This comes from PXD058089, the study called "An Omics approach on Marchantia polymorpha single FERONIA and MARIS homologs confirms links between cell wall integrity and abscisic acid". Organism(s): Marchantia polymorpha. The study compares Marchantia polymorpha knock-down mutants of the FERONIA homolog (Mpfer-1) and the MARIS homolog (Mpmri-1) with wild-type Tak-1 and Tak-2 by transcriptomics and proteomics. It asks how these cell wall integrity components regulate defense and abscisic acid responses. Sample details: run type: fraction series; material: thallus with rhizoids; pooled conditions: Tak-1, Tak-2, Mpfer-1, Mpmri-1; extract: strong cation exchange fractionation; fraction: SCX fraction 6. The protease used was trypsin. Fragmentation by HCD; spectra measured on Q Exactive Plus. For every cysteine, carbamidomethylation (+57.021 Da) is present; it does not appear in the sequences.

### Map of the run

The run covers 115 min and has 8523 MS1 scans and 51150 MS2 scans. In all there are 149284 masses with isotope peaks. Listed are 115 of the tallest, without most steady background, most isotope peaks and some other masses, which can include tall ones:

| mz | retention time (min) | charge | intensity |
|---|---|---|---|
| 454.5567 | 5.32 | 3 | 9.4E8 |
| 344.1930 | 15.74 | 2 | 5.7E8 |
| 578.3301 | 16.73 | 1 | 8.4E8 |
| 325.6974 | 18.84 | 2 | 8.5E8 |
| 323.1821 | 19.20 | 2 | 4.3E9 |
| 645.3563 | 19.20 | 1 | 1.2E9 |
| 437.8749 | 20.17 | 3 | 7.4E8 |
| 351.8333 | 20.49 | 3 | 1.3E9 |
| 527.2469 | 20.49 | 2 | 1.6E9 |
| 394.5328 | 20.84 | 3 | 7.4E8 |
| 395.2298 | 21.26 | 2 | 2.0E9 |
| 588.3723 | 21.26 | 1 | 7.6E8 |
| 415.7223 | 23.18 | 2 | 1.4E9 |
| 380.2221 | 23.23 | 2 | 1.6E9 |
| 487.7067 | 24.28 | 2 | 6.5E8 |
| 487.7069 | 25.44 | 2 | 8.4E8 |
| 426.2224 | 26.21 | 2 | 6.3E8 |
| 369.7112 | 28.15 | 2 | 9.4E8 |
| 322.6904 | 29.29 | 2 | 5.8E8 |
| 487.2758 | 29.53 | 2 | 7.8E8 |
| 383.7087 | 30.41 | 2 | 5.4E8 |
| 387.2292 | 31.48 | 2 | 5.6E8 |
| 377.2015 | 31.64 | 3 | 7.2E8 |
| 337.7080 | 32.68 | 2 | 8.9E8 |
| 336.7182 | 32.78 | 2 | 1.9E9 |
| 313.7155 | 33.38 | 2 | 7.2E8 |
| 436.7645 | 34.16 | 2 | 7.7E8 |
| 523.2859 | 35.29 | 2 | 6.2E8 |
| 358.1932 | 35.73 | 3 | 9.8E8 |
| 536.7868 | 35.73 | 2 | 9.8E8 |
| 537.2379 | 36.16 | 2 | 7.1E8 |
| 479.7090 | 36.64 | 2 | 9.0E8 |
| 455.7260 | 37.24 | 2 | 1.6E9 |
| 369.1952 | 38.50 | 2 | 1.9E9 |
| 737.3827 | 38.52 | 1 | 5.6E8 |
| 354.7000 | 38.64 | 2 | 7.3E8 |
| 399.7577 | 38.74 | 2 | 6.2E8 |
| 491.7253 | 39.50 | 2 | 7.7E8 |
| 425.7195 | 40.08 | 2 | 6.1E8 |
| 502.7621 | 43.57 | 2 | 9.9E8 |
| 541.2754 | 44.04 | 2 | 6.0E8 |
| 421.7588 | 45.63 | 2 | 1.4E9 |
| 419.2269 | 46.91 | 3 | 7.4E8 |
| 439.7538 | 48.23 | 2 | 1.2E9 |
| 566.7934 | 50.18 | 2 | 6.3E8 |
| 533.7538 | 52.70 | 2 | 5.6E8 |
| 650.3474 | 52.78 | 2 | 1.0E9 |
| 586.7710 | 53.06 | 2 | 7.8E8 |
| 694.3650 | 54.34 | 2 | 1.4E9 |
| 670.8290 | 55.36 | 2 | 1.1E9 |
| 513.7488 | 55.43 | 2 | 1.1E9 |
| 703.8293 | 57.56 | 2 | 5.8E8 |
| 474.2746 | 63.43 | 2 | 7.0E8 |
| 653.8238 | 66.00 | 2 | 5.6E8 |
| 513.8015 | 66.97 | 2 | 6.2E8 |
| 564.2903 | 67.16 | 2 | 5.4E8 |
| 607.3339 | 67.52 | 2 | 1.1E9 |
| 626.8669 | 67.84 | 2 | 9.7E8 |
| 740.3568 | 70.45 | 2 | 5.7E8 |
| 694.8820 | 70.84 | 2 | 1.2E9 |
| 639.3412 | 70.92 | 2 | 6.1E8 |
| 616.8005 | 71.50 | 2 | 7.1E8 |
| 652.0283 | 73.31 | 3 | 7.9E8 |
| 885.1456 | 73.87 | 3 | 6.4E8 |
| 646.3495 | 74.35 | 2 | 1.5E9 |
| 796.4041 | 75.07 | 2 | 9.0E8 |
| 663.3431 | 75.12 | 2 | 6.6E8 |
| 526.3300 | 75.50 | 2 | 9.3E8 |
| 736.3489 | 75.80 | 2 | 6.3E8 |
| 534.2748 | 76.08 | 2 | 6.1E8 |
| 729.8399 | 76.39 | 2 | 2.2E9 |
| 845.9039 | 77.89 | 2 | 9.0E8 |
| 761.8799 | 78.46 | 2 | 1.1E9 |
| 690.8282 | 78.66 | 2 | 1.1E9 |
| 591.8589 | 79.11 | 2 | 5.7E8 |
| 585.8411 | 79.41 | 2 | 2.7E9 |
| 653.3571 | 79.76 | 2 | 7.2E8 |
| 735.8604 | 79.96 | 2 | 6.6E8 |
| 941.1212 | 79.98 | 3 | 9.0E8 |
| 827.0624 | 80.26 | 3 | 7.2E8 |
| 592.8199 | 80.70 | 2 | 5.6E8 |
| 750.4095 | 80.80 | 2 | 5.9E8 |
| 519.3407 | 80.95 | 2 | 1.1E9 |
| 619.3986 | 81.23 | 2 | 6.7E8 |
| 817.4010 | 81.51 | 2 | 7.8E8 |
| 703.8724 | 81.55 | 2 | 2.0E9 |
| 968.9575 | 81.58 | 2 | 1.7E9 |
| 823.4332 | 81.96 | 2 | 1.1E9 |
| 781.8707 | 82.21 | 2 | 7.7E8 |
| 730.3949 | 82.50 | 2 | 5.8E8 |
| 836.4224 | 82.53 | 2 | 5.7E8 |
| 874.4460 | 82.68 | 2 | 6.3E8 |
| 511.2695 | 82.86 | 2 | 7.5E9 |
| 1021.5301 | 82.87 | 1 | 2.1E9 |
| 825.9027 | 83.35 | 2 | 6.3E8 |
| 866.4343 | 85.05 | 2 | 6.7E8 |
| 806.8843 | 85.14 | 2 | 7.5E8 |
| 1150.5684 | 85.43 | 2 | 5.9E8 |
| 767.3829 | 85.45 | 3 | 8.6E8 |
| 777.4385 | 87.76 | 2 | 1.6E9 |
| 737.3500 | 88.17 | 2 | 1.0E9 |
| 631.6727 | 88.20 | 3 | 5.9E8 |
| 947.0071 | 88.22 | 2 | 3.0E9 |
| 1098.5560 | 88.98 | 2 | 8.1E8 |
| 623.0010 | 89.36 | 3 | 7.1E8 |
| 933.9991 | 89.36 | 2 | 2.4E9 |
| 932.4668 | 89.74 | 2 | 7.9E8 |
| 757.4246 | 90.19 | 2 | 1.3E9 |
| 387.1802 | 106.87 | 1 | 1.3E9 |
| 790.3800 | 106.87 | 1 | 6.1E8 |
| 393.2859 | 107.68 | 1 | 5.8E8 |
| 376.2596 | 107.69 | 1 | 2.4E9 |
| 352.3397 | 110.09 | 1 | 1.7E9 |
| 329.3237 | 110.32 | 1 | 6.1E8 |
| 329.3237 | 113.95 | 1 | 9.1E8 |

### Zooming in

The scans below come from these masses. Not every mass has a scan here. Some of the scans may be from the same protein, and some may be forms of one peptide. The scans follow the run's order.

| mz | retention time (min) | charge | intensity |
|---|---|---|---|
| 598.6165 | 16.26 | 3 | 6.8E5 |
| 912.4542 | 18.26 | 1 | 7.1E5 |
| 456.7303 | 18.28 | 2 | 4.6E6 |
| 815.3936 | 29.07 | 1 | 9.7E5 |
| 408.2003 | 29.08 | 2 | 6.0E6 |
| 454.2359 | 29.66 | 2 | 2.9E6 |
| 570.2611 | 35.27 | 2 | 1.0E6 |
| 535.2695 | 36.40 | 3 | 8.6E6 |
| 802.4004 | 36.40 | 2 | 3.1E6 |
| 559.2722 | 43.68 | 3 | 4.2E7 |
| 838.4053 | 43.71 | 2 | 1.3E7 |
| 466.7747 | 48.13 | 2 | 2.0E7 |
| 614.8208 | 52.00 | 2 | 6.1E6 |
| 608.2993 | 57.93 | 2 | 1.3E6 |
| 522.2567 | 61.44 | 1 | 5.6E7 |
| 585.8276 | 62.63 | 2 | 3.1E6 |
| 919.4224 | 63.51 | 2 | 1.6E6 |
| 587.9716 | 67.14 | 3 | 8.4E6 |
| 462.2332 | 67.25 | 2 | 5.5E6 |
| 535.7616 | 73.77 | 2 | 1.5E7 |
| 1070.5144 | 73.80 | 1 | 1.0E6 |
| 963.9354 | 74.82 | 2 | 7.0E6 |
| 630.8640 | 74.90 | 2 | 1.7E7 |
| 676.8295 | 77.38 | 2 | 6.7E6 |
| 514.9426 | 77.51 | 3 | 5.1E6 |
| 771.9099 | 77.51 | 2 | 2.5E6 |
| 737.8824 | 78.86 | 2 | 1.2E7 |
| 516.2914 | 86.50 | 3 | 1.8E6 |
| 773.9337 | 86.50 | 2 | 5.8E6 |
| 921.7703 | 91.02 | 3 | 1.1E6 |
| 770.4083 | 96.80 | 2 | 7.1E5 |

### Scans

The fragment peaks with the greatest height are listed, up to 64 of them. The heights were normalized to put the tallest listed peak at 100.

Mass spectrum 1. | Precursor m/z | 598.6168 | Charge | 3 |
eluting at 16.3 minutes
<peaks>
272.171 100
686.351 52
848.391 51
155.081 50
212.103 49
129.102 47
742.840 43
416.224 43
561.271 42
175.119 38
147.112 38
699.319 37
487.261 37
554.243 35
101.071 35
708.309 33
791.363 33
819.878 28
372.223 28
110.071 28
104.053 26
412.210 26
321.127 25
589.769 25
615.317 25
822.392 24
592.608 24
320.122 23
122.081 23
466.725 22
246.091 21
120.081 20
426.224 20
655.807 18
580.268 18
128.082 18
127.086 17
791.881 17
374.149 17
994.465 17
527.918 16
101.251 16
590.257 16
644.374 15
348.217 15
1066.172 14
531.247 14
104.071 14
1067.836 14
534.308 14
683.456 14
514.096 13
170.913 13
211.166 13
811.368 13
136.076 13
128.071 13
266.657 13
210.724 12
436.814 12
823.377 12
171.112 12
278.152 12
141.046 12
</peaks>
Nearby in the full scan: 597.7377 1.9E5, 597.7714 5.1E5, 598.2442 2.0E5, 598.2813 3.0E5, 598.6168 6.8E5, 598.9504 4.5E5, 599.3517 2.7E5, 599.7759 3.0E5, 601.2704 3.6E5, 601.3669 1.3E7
Possible sequences: unassigned

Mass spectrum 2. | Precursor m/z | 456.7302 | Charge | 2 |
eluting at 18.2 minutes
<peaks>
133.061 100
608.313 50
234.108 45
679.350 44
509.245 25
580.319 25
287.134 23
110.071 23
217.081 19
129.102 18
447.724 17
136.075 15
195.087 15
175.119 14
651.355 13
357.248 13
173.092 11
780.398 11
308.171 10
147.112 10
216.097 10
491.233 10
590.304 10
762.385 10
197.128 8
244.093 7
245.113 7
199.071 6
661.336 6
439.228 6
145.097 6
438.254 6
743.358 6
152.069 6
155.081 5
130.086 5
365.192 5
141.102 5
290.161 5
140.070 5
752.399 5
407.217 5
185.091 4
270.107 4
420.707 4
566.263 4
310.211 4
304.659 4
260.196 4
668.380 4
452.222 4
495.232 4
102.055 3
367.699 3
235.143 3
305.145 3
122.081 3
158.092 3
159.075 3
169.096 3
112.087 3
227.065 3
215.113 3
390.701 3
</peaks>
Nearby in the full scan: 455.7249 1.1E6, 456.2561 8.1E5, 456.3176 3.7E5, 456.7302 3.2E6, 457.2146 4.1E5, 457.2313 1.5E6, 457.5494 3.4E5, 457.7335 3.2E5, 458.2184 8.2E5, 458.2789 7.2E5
Possible sequences: {"HGIGSGVATN": "very strong"}
Explained peaks:
- 110.071: H immonium
- 133.061: y1
- 145.097: AT-CO internal
- 155.081: AT-H2O internal
- 173.092: AT internal
- 195.087: b2
- 216.097: y2-H2O
- 217.081: y2-NH3
- 234.108: y2
- 287.134: y3-H2O
- 290.161: b3-H2O
- 304.659: b7++
- 305.145: y3
- 308.171: b3
- 365.192: b4
- 390.701: b9++
- 447.724: parent-H2O++
- 452.222: b5
- 491.233: b6-H2O
- 509.245: b6
- 580.319: a7
- 590.304: b7-H2O
- 608.313: b7
- 651.355: a8
- 661.336: b8-H2O
- 679.350: b8
- 752.399: a9
- 762.385: b9-H2O
- 780.398: b9

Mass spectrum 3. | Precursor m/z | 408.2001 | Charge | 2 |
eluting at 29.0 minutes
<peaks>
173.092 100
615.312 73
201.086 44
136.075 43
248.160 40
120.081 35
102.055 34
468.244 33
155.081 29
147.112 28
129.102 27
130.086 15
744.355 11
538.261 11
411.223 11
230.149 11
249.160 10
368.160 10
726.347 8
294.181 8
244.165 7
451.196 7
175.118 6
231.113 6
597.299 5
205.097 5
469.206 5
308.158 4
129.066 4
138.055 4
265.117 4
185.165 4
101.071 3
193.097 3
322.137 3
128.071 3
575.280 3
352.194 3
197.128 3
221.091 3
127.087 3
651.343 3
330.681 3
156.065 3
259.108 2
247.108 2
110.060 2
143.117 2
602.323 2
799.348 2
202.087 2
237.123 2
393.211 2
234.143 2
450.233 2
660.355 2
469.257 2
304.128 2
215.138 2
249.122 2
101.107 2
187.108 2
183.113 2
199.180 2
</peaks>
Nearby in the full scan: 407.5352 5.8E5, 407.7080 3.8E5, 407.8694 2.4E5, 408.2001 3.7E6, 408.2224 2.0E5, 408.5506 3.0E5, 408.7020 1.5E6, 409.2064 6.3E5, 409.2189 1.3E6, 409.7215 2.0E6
Possible sequences: {"AEFGYTK": "very strong"}
Explained peaks:
- 101.107: K immonium
- 102.055: E immonium
- 120.081: F immonium
- 129.102: y1-H2O
- 130.086: y1-NH3
- 136.075: Y immonium
- 147.112: y1
- 173.092: a2
- 193.097: GY-CO internal
- 201.086: b2
- 205.097: FG internal
- 221.091: GY internal
- 230.149: y2-H2O
- 237.123: YT-CO internal
- 247.108: YT-H2O internal
- 248.160: y2
- 265.117: YT internal
- 304.128: GYT-H2O internal
- 308.158: y5++
- 322.137: GYT internal
- 368.160: FGY internal
- 393.211: y3-H2O
- 411.223: y3
- 450.233: y4-H2O
- 468.244: y4
- 469.206: FGYT internal
- 597.299: y5-H2O
- 615.312: y5
- 726.347: y6-H2O
- 744.355: y6

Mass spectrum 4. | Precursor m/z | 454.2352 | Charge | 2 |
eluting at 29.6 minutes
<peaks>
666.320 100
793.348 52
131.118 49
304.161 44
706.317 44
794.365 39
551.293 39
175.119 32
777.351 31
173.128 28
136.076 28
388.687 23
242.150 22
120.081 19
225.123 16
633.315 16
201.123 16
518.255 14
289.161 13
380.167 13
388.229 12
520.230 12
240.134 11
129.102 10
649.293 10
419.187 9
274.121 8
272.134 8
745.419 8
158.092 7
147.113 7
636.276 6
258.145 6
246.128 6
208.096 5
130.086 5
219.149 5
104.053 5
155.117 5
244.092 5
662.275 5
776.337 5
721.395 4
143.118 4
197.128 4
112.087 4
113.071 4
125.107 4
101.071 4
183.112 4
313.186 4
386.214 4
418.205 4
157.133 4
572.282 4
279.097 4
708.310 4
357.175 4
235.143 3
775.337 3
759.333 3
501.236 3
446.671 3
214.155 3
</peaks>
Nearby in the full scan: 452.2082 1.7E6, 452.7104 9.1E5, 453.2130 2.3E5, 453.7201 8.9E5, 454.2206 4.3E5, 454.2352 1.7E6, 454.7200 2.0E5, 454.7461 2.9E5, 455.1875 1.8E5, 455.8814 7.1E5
Possible sequences: {"LQDYVNR": "very strong"}
Explained peaks:
- 101.071: Q immonium
- 112.087: R-NH3 immonium
- 136.076: Y immonium
- 158.092: y1-NH3
- 175.119: y1
- 214.155: a2
- 225.123: b2-NH3
- 242.150: b2
- 244.092: QD internal
- 272.134: y2-NH3
- 279.097: DY internal
- 289.161: y2
- 357.175: b3
- 388.229: y3
- 388.687: y6-H2O++
- 551.293: y4
- 649.293: y5-NH3
- 666.320: y5
- 777.351: y6-NH3

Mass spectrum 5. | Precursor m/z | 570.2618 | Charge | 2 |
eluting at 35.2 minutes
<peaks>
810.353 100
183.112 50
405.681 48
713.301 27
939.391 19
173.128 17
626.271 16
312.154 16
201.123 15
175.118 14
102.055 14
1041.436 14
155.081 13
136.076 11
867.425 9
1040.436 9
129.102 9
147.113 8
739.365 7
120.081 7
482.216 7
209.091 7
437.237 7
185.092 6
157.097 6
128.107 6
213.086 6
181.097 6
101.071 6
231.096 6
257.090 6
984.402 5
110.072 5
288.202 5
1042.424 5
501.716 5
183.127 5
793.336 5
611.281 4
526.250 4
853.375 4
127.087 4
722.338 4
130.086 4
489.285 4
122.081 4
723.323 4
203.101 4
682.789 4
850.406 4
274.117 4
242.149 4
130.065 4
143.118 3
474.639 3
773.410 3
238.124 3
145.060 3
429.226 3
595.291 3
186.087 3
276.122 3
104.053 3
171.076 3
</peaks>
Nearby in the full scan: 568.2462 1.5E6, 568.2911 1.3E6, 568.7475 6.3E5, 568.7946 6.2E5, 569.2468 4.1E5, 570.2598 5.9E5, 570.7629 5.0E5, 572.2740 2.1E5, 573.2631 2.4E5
Possible sequences: {"VTEPSGSFCR": "very strong"}
Explained peaks:
- 102.055: E immonium
- 120.081: F immonium
- 145.060: SG internal
- 157.097: PS-CO internal
- 173.128: a2
- 175.118: y1
- 183.112: b2-H2O
- 185.092: PS internal
- 201.123: b2
- 203.101: TE-CO internal
- 213.086: TE-H2O internal
- 231.096: TE internal
- 312.154: b3-H2O
- 405.681: y7++
- 482.216: y3
- 626.271: y5
- 713.301: y6
- 810.353: y7
- 939.391: y8
- 1040.436: y9

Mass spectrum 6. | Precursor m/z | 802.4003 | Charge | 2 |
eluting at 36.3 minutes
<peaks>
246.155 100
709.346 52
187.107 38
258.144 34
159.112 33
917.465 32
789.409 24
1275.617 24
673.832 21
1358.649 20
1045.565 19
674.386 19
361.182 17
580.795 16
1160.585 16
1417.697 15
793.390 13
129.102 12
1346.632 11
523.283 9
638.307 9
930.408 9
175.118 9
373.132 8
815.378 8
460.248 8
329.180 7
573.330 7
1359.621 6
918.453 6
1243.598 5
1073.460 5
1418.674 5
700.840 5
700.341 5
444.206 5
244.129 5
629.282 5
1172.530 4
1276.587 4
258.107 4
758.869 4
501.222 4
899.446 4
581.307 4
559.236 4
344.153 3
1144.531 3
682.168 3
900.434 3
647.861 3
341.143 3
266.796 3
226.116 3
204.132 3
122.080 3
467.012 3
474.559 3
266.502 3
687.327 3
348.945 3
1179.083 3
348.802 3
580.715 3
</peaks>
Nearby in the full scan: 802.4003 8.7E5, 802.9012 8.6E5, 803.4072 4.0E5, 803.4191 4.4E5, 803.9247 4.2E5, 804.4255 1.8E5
Possible sequences: {"SVAADDKQDTLVDAR": "very strong"}
Explained peaks:
- 159.112: a2
- 175.118: y1
- 187.107: b2
- 244.129: DK internal
- 246.155: y2
- 258.107: AAD internal
- 258.144: b3
- 329.180: b4
- 344.153: y3-NH3
- 361.182: y3
- 373.132: AADD internal
- 444.206: b5
- 460.248: y4
- 523.283: y9++
- 559.236: b6
- 573.330: y5
- 580.795: y10++
- 638.307: y11++
- 673.832: y12++
- 674.386: y6
- 687.327: b7
- 700.341: y13-H2O++
- 700.840: y13-NH3++
- 709.346: y13++
- 758.869: y14++
- 789.409: y7
- 793.390: parent-H2O++
- 815.378: b8
- 899.446: y8-H2O
- 900.434: y8-NH3
- 917.465: y8
- 930.408: b9
- 1045.565: y9
- 1144.531: b11
- 1160.585: y10
- 1243.598: b12
- 1275.617: y11
- 1346.632: y12
- 1358.649: b13
- 1417.697: y13

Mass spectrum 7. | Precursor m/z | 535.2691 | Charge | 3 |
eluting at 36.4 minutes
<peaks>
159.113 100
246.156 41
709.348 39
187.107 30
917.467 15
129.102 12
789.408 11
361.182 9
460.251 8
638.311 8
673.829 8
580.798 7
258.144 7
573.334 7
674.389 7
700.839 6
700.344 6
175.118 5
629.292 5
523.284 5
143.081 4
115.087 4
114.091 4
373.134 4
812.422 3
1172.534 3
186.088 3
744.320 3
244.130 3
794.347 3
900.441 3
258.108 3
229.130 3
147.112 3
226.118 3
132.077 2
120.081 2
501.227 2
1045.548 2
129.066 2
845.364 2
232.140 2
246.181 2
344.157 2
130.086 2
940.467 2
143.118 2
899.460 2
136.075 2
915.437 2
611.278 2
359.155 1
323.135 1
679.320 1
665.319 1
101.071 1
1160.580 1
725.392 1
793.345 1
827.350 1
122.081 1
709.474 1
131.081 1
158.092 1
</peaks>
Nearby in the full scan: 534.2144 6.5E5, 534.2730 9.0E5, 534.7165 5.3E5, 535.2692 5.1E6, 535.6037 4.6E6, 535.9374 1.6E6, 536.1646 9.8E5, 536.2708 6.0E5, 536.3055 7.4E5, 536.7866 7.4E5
Same neutral mass as scan 6, in a different charge state and at about the same time. Recurring here: scan 6's y7, y8, y9++, y10, y10++, y11++, y12++ and y13++.
Possible sequences: {"SVAADDKQDTLVDAR": "very strong"}
Explained peaks:
- 101.071: Q immonium
- 115.087: AA-CO internal
- 143.081: AA internal
- 158.092: y1-NH3
- 159.113: a2
- 175.118: y1
- 187.107: b2
- 229.130: y2-NH3
- 244.130: DK internal
- 246.156: y2
- 258.108: AAD internal
- 258.144: b3
- 344.157: y3-NH3
- 359.155: DDK internal
- 361.182: y3
- 373.134: AADD internal
- 460.251: y4
- 523.284: y9++
- 573.334: y5
- 580.798: y10++
- 638.311: y11++
- 665.319: y12-NH3++
- 673.829: y12++
- 700.344: y13-H2O++
- 700.839: y13-NH3++
- 709.348: y13++
- 789.408: y7
- 899.460: y8-H2O
- 900.441: y8-NH3
- 917.467: y8
- 1160.580: y10

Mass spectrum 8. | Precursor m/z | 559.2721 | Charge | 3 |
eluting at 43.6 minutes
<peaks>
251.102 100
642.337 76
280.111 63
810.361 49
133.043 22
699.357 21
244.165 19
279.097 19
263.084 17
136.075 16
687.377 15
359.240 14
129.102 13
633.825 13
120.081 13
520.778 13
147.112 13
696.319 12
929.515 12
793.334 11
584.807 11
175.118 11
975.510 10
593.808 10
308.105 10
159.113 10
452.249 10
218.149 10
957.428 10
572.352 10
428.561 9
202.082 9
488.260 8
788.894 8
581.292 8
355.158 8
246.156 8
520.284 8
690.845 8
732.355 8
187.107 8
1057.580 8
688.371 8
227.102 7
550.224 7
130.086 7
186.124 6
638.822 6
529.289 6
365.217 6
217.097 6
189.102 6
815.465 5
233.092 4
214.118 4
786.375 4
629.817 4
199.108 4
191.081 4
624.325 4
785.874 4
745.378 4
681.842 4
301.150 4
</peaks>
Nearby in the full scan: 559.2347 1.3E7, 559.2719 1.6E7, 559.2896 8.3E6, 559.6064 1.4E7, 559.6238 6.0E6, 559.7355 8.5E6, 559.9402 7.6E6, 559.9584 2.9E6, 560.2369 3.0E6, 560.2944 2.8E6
Possible sequences: {"DYNPEQNKDNVLAR": "very strong"}
Explained peaks:
- 136.075: Y immonium
- 175.118: y1
- 186.124: NV-CO internal
- 199.108: PE-CO internal
- 214.118: NV internal
- 227.102: PE internal
- 246.156: y2
- 251.102: a2
- 279.097: b2
- 355.158: PEQ internal
- 359.240: y3
- 428.561: y11+++
- 520.284: y9-H2O++
- 520.778: y9-NH3++
- 529.289: y9++
- 572.352: y5
- 584.807: y10-H2O++
- 593.808: y10++
- 633.825: y11-NH3++
- 642.337: y11++
- 687.377: y6
- 690.845: y12-NH3++
- 699.357: y12++
- 815.465: y7
- 929.515: y8
- 1057.580: y9

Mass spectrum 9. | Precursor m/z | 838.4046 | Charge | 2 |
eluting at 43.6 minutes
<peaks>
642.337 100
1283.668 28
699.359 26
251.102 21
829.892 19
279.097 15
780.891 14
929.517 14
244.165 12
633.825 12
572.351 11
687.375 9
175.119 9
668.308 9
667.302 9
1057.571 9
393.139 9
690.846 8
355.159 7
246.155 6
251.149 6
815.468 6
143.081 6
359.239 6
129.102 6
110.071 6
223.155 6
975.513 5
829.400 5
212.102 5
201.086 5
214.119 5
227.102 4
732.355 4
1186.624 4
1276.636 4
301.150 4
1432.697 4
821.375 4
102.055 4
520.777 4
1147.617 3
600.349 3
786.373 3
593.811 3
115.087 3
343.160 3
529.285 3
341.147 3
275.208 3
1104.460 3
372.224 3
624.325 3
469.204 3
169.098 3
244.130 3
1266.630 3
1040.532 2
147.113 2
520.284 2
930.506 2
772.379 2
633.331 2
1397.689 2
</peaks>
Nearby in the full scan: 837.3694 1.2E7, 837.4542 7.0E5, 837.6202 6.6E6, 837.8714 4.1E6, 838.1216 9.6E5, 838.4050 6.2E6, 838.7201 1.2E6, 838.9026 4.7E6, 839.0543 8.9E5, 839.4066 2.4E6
Same neutral mass as scan 8, at another charge and at about the same time. Shared peaks include that scan's y6, y7, y8, y9, y9++, y10++, y11++ and y12++.
Possible sequences: {"DYNPEQNKDNVLAR": "very strong"}
Explained peaks:
- 102.055: E immonium
- 175.119: y1
- 212.102: NP internal
- 214.119: NV internal
- 227.102: PE internal
- 244.130: KD internal
- 246.155: y2
- 251.102: a2
- 279.097: b2
- 341.147: NPE internal
- 355.159: PEQ internal
- 359.239: y3
- 393.139: b3
- 469.204: NPEQ internal
- 520.284: y9-H2O++
- 520.777: y9-NH3++
- 529.285: y9++
- 572.351: y5
- 593.811: y10++
- 633.331: y11-H2O++
- 633.825: y11-NH3++
- 642.337: y11++
- 687.375: y6
- 690.846: y12-NH3++
- 699.359: y12++
- 772.379: y13-NH3++
- 780.891: y13++
- 815.468: y7
- 829.400: parent-H2O++
- 829.892: parent-NH3++
- 929.517: y8
- 1057.571: y9
- 1104.460: b9
- 1186.624: y10
- 1266.630: y11-NH3
- 1283.668: y11

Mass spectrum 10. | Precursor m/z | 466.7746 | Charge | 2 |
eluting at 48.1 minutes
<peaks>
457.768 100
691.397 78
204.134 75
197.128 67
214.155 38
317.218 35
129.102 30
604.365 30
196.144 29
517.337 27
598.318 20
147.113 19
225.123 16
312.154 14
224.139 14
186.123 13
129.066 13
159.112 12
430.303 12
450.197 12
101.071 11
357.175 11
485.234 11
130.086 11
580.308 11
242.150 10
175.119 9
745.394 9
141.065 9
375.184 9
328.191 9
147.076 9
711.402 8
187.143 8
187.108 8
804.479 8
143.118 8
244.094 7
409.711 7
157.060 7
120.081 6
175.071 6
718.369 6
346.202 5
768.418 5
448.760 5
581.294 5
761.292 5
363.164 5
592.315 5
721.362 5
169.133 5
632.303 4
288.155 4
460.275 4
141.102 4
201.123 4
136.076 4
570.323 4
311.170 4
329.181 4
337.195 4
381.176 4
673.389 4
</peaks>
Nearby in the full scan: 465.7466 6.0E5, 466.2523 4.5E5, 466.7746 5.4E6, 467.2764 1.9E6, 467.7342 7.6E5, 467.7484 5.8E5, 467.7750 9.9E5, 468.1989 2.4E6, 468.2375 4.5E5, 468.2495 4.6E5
Possible sequences: {"QLSSSLLGK": "very strong"}
Explained peaks:
- 101.071: a1
- 129.102: y1-H2O
- 130.086: y1-NH3
- 147.076: SS-CO internal
- 147.113: y1
- 157.060: SS-H2O internal
- 175.071: SS internal
- 186.123: y2-H2O
- 187.108: y2-NH3
- 201.123: LS internal
- 204.134: y2
- 214.155: a2
- 224.139: b2-H2O
- 225.123: b2-NH3
- 242.150: b2
- 288.155: LSS internal
- 311.170: b3-H2O
- 312.154: b3-NH3
- 317.218: y3
- 329.181: b3
- 337.195: y7-H2O++
- 346.202: y7++
- 375.184: LSSS internal
- 430.303: y4
- 457.768: parent-H2O++
- 485.234: b5-H2O
- 517.337: y5
- 598.318: b6-H2O
- 604.365: y6
- 673.389: y7-H2O
- 691.397: y7
- 711.402: b7-H2O
- 768.418: b8-H2O
- 804.479: y8

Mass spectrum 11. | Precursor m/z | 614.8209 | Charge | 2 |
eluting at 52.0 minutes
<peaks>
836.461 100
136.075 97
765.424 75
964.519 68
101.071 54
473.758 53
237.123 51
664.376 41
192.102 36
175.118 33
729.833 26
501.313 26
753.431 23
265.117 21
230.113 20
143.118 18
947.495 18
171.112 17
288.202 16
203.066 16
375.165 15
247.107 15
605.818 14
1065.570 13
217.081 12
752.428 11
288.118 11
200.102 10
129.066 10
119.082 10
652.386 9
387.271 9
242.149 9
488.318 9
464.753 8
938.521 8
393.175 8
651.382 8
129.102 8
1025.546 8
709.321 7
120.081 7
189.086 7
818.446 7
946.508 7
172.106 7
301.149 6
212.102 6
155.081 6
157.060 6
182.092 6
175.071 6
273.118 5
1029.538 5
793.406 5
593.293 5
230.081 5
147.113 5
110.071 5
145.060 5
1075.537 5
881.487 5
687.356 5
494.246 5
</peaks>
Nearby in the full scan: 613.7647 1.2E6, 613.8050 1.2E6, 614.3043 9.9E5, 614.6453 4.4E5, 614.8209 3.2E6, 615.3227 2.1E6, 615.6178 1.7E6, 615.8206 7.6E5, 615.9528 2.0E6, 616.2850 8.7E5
Possible sequences: {"YTQATYNVLR": "very strong"}
Explained peaks:
- 101.071: Q immonium
- 136.075: Y immonium
- 172.106: QA-CO internal
- 175.118: y1
- 200.102: QA internal
- 212.102: TQ-H2O internal
- 230.113: TQ internal
- 237.123: a2
- 247.107: b2-H2O
- 265.117: b2
- 288.202: y2
- 301.149: TQA internal
- 375.165: b3-H2O
- 387.271: y3
- 393.175: b3
- 473.758: y8-H2O++
- 501.313: y4
- 605.818: parent-H2O++
- 664.376: y5
- 765.424: y6
- 818.446: y7-H2O
- 836.461: y7
- 946.508: y8-H2O
- 947.495: y8-NH3
- 964.519: y8
- 1065.570: y9

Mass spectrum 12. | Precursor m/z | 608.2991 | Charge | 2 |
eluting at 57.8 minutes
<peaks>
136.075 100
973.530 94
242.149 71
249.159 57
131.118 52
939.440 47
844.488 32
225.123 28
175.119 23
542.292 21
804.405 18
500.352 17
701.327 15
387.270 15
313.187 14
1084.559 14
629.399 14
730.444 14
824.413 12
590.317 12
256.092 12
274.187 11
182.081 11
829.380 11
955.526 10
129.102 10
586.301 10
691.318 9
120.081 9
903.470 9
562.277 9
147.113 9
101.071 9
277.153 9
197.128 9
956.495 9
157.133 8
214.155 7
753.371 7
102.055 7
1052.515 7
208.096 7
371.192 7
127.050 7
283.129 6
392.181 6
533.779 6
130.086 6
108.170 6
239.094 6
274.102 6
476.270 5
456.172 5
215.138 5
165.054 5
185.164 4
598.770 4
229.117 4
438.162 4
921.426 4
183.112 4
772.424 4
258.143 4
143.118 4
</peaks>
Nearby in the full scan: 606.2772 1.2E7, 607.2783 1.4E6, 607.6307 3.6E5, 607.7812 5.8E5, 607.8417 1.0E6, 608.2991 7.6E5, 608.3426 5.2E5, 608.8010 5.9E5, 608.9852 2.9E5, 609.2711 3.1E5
Possible sequences: {"YLDAYNSLEK": "very strong"}
Explained peaks:
- 102.055: E immonium
- 129.102: y1-H2O
- 130.086: y1-NH3
- 136.075: Y immonium
- 147.113: y1
- 249.159: a2
- 258.143: y2-H2O
- 277.153: b2
- 392.181: b3
- 476.270: y4
- 590.317: y5
- 753.371: y6
- 824.413: y7
- 921.426: y8-H2O
- 939.440: y8
- 1052.515: y9
Probably mixed in: LQENTELLVR (2+, m/z 607.84): y1 175.119, b2 242.149, y2 274.187, b3 371.192, y3 387.270, y4 500.352, y5 629.399, y6 730.444, y7 844.488, y8 973.530

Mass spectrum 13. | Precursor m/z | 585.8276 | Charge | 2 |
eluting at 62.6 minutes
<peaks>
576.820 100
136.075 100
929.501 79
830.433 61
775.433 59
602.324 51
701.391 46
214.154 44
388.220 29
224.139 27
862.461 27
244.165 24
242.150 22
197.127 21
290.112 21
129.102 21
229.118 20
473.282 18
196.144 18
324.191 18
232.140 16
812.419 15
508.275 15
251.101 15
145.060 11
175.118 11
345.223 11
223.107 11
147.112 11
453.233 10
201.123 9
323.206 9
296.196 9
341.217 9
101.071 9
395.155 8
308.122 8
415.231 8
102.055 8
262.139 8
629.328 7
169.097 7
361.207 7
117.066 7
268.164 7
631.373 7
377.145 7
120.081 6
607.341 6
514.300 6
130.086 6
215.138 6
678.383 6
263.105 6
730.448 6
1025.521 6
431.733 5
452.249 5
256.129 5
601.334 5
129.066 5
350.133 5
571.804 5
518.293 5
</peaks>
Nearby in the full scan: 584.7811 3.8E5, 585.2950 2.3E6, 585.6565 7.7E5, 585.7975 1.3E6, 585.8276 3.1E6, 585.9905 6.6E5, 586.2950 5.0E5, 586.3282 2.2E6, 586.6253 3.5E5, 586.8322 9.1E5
Possible sequences: {"QLVEVEQLGR": "very strong"}
Explained peaks:
- 101.071: a1
- 102.055: E immonium
- 175.118: y1
- 201.123: VE-CO internal
- 214.154: a2
- 224.139: b2-H2O
- 229.118: VE internal
- 232.140: y2
- 242.150: b2
- 323.206: b3-H2O
- 324.191: b3-NH3
- 341.217: b3
- 345.223: y3
- 452.249: b4-H2O
- 453.233: b4-NH3
- 473.282: y4
- 576.820: parent-H2O++
- 602.324: y5
- 701.391: y6
- 812.419: y7-H2O
- 830.433: y7
- 929.501: y8

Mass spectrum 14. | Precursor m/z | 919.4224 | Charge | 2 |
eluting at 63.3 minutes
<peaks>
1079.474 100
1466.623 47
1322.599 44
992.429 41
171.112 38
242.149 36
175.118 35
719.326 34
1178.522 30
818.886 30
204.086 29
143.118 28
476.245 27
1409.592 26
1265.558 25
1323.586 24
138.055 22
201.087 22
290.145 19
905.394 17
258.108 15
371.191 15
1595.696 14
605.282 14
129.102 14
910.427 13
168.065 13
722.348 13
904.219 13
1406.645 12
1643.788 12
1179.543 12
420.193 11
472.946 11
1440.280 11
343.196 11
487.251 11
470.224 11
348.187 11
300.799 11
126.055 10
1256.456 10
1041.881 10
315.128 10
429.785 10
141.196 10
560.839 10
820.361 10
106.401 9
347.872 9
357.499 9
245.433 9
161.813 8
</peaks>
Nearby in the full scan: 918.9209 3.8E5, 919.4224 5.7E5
Possible sequences: {"GLAEGSGSVSSWNESVDR picked at isotope +1": "very strong"}
Explained peaks:
- 143.118: a2
- 171.112: b2
- 175.118: y1
- 201.087: AE internal
- 242.149: b3
- 258.108: AEG internal
- 290.145: y2
- 343.196: a4
- 371.191: b4
- 476.245: y4
- 605.282: y5
- 719.326: y6
- 905.394: y7
- 992.429: y8
- 1079.474: y9
- 1178.522: y10
- 1265.558: y11
- 1322.599: y12
- 1466.623: y14
- 1595.696: y15

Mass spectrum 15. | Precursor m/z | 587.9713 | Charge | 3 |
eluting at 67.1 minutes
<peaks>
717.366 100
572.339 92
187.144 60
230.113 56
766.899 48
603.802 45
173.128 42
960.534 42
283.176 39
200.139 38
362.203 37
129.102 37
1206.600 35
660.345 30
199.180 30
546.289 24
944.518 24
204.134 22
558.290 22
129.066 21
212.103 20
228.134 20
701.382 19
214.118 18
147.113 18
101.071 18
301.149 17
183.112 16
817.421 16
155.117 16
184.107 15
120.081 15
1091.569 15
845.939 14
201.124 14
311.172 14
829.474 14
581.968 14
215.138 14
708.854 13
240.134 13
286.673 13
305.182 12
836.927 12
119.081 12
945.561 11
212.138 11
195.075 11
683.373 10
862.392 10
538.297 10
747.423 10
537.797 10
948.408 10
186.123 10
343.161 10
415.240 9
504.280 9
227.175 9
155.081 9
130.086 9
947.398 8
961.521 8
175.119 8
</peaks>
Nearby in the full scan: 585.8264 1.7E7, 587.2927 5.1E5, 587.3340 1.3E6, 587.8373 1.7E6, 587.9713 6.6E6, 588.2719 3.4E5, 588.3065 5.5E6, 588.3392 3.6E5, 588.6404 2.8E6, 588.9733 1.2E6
Possible sequences: no peptide assigned

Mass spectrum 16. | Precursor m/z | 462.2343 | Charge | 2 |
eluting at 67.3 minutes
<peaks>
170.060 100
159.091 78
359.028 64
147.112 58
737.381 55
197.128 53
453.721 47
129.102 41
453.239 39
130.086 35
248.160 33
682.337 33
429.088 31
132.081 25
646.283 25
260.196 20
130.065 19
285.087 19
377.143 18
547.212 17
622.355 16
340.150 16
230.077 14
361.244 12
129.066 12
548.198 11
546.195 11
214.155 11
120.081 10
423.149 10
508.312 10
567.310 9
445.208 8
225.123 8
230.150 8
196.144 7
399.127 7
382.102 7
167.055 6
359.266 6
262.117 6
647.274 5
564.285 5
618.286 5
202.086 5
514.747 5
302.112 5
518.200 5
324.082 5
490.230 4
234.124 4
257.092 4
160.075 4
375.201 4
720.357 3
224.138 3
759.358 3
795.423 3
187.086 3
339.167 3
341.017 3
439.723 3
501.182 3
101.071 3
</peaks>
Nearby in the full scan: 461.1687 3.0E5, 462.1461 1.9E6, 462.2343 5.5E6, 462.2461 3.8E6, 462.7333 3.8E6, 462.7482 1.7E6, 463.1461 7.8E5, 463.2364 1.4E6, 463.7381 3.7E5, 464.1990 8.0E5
Possible sequences: {"WDNFLTK": "very strong"}
Explained peaks:
- 120.081: F immonium
- 129.102: y1-H2O
- 130.086: y1-NH3
- 147.112: y1
- 159.091: W immonium
- 230.150: y2-H2O
- 248.160: y2
- 302.112: b2
- 361.244: y3
- 375.201: NFL internal
- 377.143: DNF internal
- 399.127: b3-NH3
- 453.721: parent-NH3++
- 490.230: DNFL internal
- 508.312: y4
- 546.195: b4-NH3
- 622.355: y5
- 720.357: y6-NH3
- 737.381: y6

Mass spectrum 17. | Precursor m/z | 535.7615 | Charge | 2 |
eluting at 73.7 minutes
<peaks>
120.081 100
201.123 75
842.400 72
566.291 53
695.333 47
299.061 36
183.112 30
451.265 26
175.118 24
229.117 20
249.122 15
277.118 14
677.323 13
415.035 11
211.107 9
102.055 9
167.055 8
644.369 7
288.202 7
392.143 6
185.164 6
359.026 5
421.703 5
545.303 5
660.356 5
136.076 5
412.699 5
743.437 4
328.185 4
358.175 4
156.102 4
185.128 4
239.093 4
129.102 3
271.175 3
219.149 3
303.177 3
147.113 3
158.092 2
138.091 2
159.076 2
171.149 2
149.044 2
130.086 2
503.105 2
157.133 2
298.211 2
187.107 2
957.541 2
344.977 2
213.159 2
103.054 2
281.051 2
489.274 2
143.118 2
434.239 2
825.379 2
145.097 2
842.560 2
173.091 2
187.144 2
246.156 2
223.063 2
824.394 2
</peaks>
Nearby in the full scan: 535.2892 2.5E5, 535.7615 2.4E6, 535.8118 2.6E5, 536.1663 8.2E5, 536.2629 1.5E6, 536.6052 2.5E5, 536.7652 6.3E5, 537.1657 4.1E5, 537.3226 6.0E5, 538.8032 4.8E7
Possible sequences: {"EVFEDYLR": "very strong"}
Explained peaks:
- 102.055: a1
- 120.081: F immonium
- 136.076: Y immonium
- 158.092: y1-NH3
- 175.118: y1
- 201.123: a2
- 211.107: b2-H2O
- 229.117: b2
- 249.122: FE-CO internal
- 271.175: y2-NH3
- 277.118: FE internal
- 288.202: y2
- 358.175: b3-H2O
- 392.143: FED internal
- 412.699: y6-H2O++
- 421.703: y6++
- 434.239: y3-NH3
- 451.265: y3
- 566.291: y4
- 677.323: y5-H2O
- 695.333: y5
- 824.394: y6-H2O
- 825.379: y6-NH3
- 842.400: y6

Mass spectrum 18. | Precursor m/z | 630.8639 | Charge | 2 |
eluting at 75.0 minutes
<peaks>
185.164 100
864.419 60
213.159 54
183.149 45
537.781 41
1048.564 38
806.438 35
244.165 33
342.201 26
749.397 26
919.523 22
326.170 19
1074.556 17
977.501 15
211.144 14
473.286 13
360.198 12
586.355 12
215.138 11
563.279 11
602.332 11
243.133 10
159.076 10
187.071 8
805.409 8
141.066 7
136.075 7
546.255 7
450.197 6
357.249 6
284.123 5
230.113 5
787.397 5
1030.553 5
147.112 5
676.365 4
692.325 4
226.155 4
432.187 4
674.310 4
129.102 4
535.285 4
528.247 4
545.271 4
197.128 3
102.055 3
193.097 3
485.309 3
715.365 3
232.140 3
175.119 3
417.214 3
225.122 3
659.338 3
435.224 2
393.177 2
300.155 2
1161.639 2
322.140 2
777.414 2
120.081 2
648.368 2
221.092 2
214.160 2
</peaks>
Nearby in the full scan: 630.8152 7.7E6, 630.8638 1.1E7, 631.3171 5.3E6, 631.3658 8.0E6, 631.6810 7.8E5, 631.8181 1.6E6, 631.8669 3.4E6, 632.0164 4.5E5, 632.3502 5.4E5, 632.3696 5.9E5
Possible sequences: {"VIELGYTQIPK": "very strong"}
Explained peaks:
- 102.055: E immonium
- 129.102: y1-H2O
- 136.075: Y immonium
- 147.112: y1
- 183.149: IP-CO internal
- 185.164: a2
- 193.097: GY-CO internal
- 211.144: IP internal
- 213.159: b2
- 215.138: IE-CO internal
- 221.092: GY internal
- 225.122: IE-H2O internal
- 226.155: y2-H2O
- 230.113: TQ internal
- 243.133: IE internal
- 244.165: y2
- 300.155: ELG internal
- 322.140: GYT internal
- 342.201: b3
- 357.249: y3
- 393.177: YTQ internal
- 435.224: LGYT internal
- 450.197: GYTQ internal
- 485.309: y4
- 586.355: y5
- 806.438: y7
- 919.523: y8
- 1030.553: y9-H2O
- 1048.564: y9
- 1161.639: y10
Probably mixed in: GEPIDFELGAGR (2+, m/z 630.82): y1 175.119, b2 187.071, y2 232.140, b3 284.123, y4 360.198, y7 749.397, y8 864.419, y9 977.501, y10 1074.556

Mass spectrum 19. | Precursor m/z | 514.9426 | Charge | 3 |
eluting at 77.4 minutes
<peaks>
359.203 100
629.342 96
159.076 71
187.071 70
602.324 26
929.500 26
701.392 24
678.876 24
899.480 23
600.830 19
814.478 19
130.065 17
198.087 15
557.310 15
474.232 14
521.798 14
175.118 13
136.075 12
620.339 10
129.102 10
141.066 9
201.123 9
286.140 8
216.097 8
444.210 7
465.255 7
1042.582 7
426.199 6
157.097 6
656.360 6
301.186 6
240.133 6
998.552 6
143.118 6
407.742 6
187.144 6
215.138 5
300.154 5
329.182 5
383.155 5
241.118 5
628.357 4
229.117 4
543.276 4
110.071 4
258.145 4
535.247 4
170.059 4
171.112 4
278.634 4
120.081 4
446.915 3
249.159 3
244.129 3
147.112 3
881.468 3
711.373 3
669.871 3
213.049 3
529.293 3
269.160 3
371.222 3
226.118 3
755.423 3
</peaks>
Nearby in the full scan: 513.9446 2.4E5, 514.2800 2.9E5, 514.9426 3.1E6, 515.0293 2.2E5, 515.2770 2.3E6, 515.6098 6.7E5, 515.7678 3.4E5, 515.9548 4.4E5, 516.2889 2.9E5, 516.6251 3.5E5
Possible sequences: {"DAVGSALDLVKDPSR": "very strong"}
Explained peaks:
- 129.102: VG-CO internal
- 143.118: AV-CO internal
- 157.097: VG internal
- 159.076: a2
- 171.112: AV internal
- 175.118: y1
- 187.071: b2
- 198.087: GSA-H2O internal
- 201.123: LD-CO internal
- 216.097: GSA internal
- 229.117: LD internal
- 244.129: KD internal
- 258.145: a3
- 286.140: b3
- 300.154: ALD internal
- 329.182: GSAL internal
- 359.203: y3
- 407.742: y7++
- 465.255: y8++
- 474.232: y4
- 521.798: y9++
- 557.310: y10++
- 600.830: y11++
- 602.324: y5
- 620.339: y12-H2O++
- 629.342: y12++
- 669.871: y13-H2O++
- 678.876: y13++
- 701.392: y6
- 814.478: y7
- 929.500: y8
- 1042.582: y9

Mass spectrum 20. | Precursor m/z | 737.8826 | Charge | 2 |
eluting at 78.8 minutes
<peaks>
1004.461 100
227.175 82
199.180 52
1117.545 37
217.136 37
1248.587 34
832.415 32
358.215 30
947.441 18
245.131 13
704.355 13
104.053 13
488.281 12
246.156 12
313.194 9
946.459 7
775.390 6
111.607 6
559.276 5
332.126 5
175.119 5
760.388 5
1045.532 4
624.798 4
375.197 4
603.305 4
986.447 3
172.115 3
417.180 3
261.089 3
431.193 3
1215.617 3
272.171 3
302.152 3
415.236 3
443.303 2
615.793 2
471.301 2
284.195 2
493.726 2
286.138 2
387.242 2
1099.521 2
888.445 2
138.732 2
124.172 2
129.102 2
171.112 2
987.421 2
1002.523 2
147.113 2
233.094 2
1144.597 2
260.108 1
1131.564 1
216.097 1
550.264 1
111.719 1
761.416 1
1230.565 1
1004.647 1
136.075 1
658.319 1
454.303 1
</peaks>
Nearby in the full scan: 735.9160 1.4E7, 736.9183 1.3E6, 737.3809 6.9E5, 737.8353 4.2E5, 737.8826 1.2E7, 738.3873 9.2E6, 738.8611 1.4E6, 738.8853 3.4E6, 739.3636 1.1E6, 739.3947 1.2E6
Possible sequences: {"LIMIGDGATDLEAR": "very strong"}
Explained peaks:
- 104.053: M immonium
- 171.112: IG internal
- 175.119: y1
- 199.180: a2
- 217.136: IM-CO internal
- 227.175: b2
- 245.131: IM internal
- 246.156: y2
- 286.138: IGD internal
- 302.152: MIG internal
- 358.215: b3
- 375.197: y3
- 415.236: IMIG internal
- 417.180: MIGD internal
- 443.303: a4
- 471.301: b4
- 488.281: y4
- 493.726: y10-H2O++
- 559.276: y11++
- 603.305: y5
- 615.793: y12-H2O++
- 624.798: y12++
- 704.355: y6
- 775.390: y7
- 832.415: y8
- 947.441: y9
- 986.447: y10-H2O
- 1004.461: y10
- 1117.545: y11
- 1230.565: y12-H2O
- 1248.587: y12
Probably mixed in: MEAVVWGGEELGAK (2+, m/z 738.36): y1 147.113, b2 261.089, b3 332.126, b4 431.193, y9 946.459, y10 1045.532, y11 1144.597

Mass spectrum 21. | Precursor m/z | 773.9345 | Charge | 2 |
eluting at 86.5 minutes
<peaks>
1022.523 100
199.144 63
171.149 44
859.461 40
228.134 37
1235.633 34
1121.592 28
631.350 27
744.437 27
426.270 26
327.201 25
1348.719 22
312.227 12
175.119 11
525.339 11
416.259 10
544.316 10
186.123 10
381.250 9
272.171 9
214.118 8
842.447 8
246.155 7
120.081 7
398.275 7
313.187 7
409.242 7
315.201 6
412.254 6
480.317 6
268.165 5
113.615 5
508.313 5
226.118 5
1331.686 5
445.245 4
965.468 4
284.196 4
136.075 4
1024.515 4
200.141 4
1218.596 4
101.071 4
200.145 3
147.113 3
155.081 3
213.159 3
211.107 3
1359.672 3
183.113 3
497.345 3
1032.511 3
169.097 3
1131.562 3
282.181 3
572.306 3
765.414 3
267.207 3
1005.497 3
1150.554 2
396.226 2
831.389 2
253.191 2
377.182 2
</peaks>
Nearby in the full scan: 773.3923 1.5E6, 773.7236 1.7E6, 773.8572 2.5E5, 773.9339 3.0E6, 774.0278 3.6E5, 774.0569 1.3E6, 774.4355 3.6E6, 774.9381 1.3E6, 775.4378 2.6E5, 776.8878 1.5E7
Possible sequences: {"VVLNVYDLSQGLAR": "very strong"}
Explained peaks:
- 101.071: Q immonium
- 136.075: Y immonium
- 171.149: a2
- 175.119: y1
- 186.123: NV-CO internal
- 199.144: b2
- 200.145: b2 13C
- 213.159: VL internal
- 214.118: NV internal
- 228.134: LN internal
- 246.155: y2
- 312.227: b3
- 327.201: VLN internal
- 377.182: NVY internal
- 398.275: a4
- 409.242: b4-NH3
- 416.259: y4
- 426.270: b4
- 497.345: a5
- 508.313: b5-NH3
- 525.339: b5
- 544.316: y5
- 631.350: y6
- 744.437: y7
- 765.414: parent-NH3++
- 859.461: y8
- 1005.497: y9-NH3
- 1022.523: y9
- 1121.592: y10
- 1235.633: y11
- 1331.686: y12-NH3
- 1348.719: y12

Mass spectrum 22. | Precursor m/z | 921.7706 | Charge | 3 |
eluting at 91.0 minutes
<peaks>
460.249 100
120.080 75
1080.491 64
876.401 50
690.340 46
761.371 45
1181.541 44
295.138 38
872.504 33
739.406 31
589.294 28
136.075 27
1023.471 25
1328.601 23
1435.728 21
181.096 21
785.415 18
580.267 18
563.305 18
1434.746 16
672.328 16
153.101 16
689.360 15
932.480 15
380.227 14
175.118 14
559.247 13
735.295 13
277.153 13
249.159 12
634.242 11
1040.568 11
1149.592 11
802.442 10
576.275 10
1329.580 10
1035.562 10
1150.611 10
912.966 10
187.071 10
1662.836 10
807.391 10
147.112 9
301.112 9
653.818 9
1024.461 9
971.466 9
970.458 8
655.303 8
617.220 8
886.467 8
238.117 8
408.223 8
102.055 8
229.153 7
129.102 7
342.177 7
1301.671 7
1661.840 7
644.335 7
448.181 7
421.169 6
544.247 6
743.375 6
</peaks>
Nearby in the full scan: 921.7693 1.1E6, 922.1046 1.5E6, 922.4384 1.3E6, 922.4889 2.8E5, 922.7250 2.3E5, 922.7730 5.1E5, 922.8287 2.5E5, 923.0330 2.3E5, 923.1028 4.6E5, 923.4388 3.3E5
Possible sequences: {"IYANNLLFGENGEFTGFDATEPTSR": "very strong"}
Explained peaks:
- 102.055: E immonium
- 120.080: F immonium
- 136.075: Y immonium
- 175.118: y1
- 187.071: GE internal
- 249.159: a2
- 277.153: b2
- 301.112: GEN internal
- 342.177: NNL internal
- 421.169: TGFD internal
- 448.181: FGEN internal
- 460.249: y4
- 559.247: b5-NH3
- 576.275: b5
- 589.294: y5
- 672.328: b6-NH3
- 689.360: b6
- 690.340: y6
- 761.371: y7
- 785.415: b7-NH3
- 802.442: b7
- 876.401: y8
- 932.480: b8-NH3
- 1023.471: y9
- 1080.491: y10
- 1181.541: y11
- 1328.601: y12

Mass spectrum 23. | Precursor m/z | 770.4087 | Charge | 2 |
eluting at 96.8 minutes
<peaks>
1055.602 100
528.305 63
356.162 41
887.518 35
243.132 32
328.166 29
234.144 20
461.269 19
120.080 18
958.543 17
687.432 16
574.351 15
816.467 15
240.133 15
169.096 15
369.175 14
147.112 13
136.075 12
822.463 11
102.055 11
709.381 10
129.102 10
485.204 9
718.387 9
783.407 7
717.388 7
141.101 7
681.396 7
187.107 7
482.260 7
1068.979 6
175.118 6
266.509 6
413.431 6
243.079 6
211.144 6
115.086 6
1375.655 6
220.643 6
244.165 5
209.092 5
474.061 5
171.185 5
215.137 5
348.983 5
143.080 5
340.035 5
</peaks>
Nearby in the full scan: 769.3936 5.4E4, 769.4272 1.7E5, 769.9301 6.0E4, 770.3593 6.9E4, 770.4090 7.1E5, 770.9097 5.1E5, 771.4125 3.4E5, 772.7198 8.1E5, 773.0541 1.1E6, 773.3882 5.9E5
Possible sequences: {"[Gln->pyro-Glu]-QMIEPAAELLNISK": "very strong"}
Explained peaks:
- 102.055: E immonium
- 115.086: AA-CO internal
- 129.102: y1-H2O
- 141.101: PA-CO internal
- 143.080: AA internal
- 147.112: y1
- 169.096: PA internal
- 215.137: IE-CO internal
- 234.144: y2
- 240.133: PAA internal
- 243.079: b2
- 243.132: IE internal
- 328.166: a3
- 356.162: b3
- 369.175: EPAA internal
- 461.269: y4
- 482.260: PAAEL internal
- 485.204: b4
- 528.305: y10++
- 574.351: y5
- 687.432: y6
- 887.518: y8
- 958.543: y9
- 1055.602: y10

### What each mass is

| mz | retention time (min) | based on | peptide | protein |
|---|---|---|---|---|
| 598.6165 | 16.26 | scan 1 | no label | - |
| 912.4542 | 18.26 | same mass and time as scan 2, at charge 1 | HGIGSGVATN | PPPDE domain-containing protein (A0A176WQP1) |
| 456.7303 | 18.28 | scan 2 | HGIGSGVATN | PPPDE domain-containing protein (A0A176WQP1) |
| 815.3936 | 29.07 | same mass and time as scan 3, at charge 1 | AEFGYTK | phosphoserine phosphatase (A0A176VWF6) |
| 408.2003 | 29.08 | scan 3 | AEFGYTK | phosphoserine phosphatase (A0A176VWF6) |
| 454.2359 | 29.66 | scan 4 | LQDYVNR | PCI domain-containing protein (A0AAF6ALH5) |
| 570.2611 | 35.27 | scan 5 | VTEPSGSFCR | DUF220 domain-containing protein (A0A176VQW5) |
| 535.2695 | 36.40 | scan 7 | SVAADDKQDTLVDAR | PPPDE domain-containing protein (A0A176WQP1) |
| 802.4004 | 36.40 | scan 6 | SVAADDKQDTLVDAR | PPPDE domain-containing protein (A0A176WQP1) |
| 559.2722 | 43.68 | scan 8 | DYNPEQNKDNVLAR | psaB |
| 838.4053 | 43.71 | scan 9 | DYNPEQNKDNVLAR | psaB |
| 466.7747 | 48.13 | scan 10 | QLSSSLLGK | PPPDE domain-containing protein (A0A176WQP1) |
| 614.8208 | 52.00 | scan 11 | YTQATYNVLR | PPPDE domain-containing protein (A0A176WQP1) |
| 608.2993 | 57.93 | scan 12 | YLDAYNSLEK | PCI domain-containing protein (A0AAF6ALH5) |
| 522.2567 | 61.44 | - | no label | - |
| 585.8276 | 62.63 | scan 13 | QLVEVEQLGR | DUF220 domain-containing protein (A0A176VQW5) |
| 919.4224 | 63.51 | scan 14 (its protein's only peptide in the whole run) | GLAEGSGSVSSWNESVDR picked at isotope +1 | Uncharacterized protein (A0A176WR81) (rests on one peptide) |
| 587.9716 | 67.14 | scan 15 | no label | - |
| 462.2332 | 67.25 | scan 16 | WDNFLTK | psaB |
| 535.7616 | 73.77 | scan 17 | EVFEDYLR | PPPDE domain-containing protein (A0A176WQP1) |
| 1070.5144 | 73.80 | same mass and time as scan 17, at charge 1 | EVFEDYLR | PPPDE domain-containing protein (A0A176WQP1) |
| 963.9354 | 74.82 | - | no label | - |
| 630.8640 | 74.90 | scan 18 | VIELGYTQIPK | PPPDE domain-containing protein (A0A176WQP1) |
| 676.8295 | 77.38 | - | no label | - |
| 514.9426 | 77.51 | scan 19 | DAVGSALDLVKDPSR | PCI domain-containing protein (A0AAF6ALH5) |
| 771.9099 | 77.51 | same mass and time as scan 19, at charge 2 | DAVGSALDLVKDPSR | PCI domain-containing protein (A0AAF6ALH5) |
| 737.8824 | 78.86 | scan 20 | LIMIGDGATDLEAR | phosphoserine phosphatase (A0A176VWF6) |
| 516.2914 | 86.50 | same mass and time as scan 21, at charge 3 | VVLNVYDLSQGLAR | PPPDE domain-containing protein (A0A176WQP1) |
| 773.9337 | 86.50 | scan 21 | VVLNVYDLSQGLAR | PPPDE domain-containing protein (A0A176WQP1) |
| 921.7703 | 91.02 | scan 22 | IYANNLLFGENGEFTGFDATEPTSR | phosphoserine phosphatase (A0A176VWF6) |
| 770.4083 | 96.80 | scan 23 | [Gln->pyro-Glu]-QMIEPAAELLNISK | phosphoserine phosphatase (A0A176VWF6) |

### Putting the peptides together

- Scans 2, 6, 7, 10, 11, 17, 18 and 21: 7 peptides of PPPDE domain-containing protein (AXG93_167s1330, A0A176WQP1). These scans cover residues 8-30, 69-87, 93-102, 237-251 and 288-297 of its 297 residues.
- Scans 3, 20, 22 and 23: 4 peptides of phosphoserine phosphatase (AXG93_3217s1560, A0A176VWF6). These scans cover residues 197-210, 213-237 and 250-270 of its 311 residues.
- Scans 4, 12 and 19: 3 peptides of PCI domain-containing protein (Mp_1g04560, A0AAF6ALH5). These scans cover residues 12-18, 44-58 and 88-97 of its 410 residues.
- Scans 5 and 13: 2 peptides of DUF220 domain-containing protein (AXG93_2035s1670, A0A176VQW5). These scans cover residues 39-48 and 94-103 of its 259 residues.
- Scans 8, 9 and 16: 2 peptides of Photosystem I P700 chlorophyll a apoprotein A2 (psaB, P06408). These scans cover residues 209-215 and 397-410 of its 734 residues.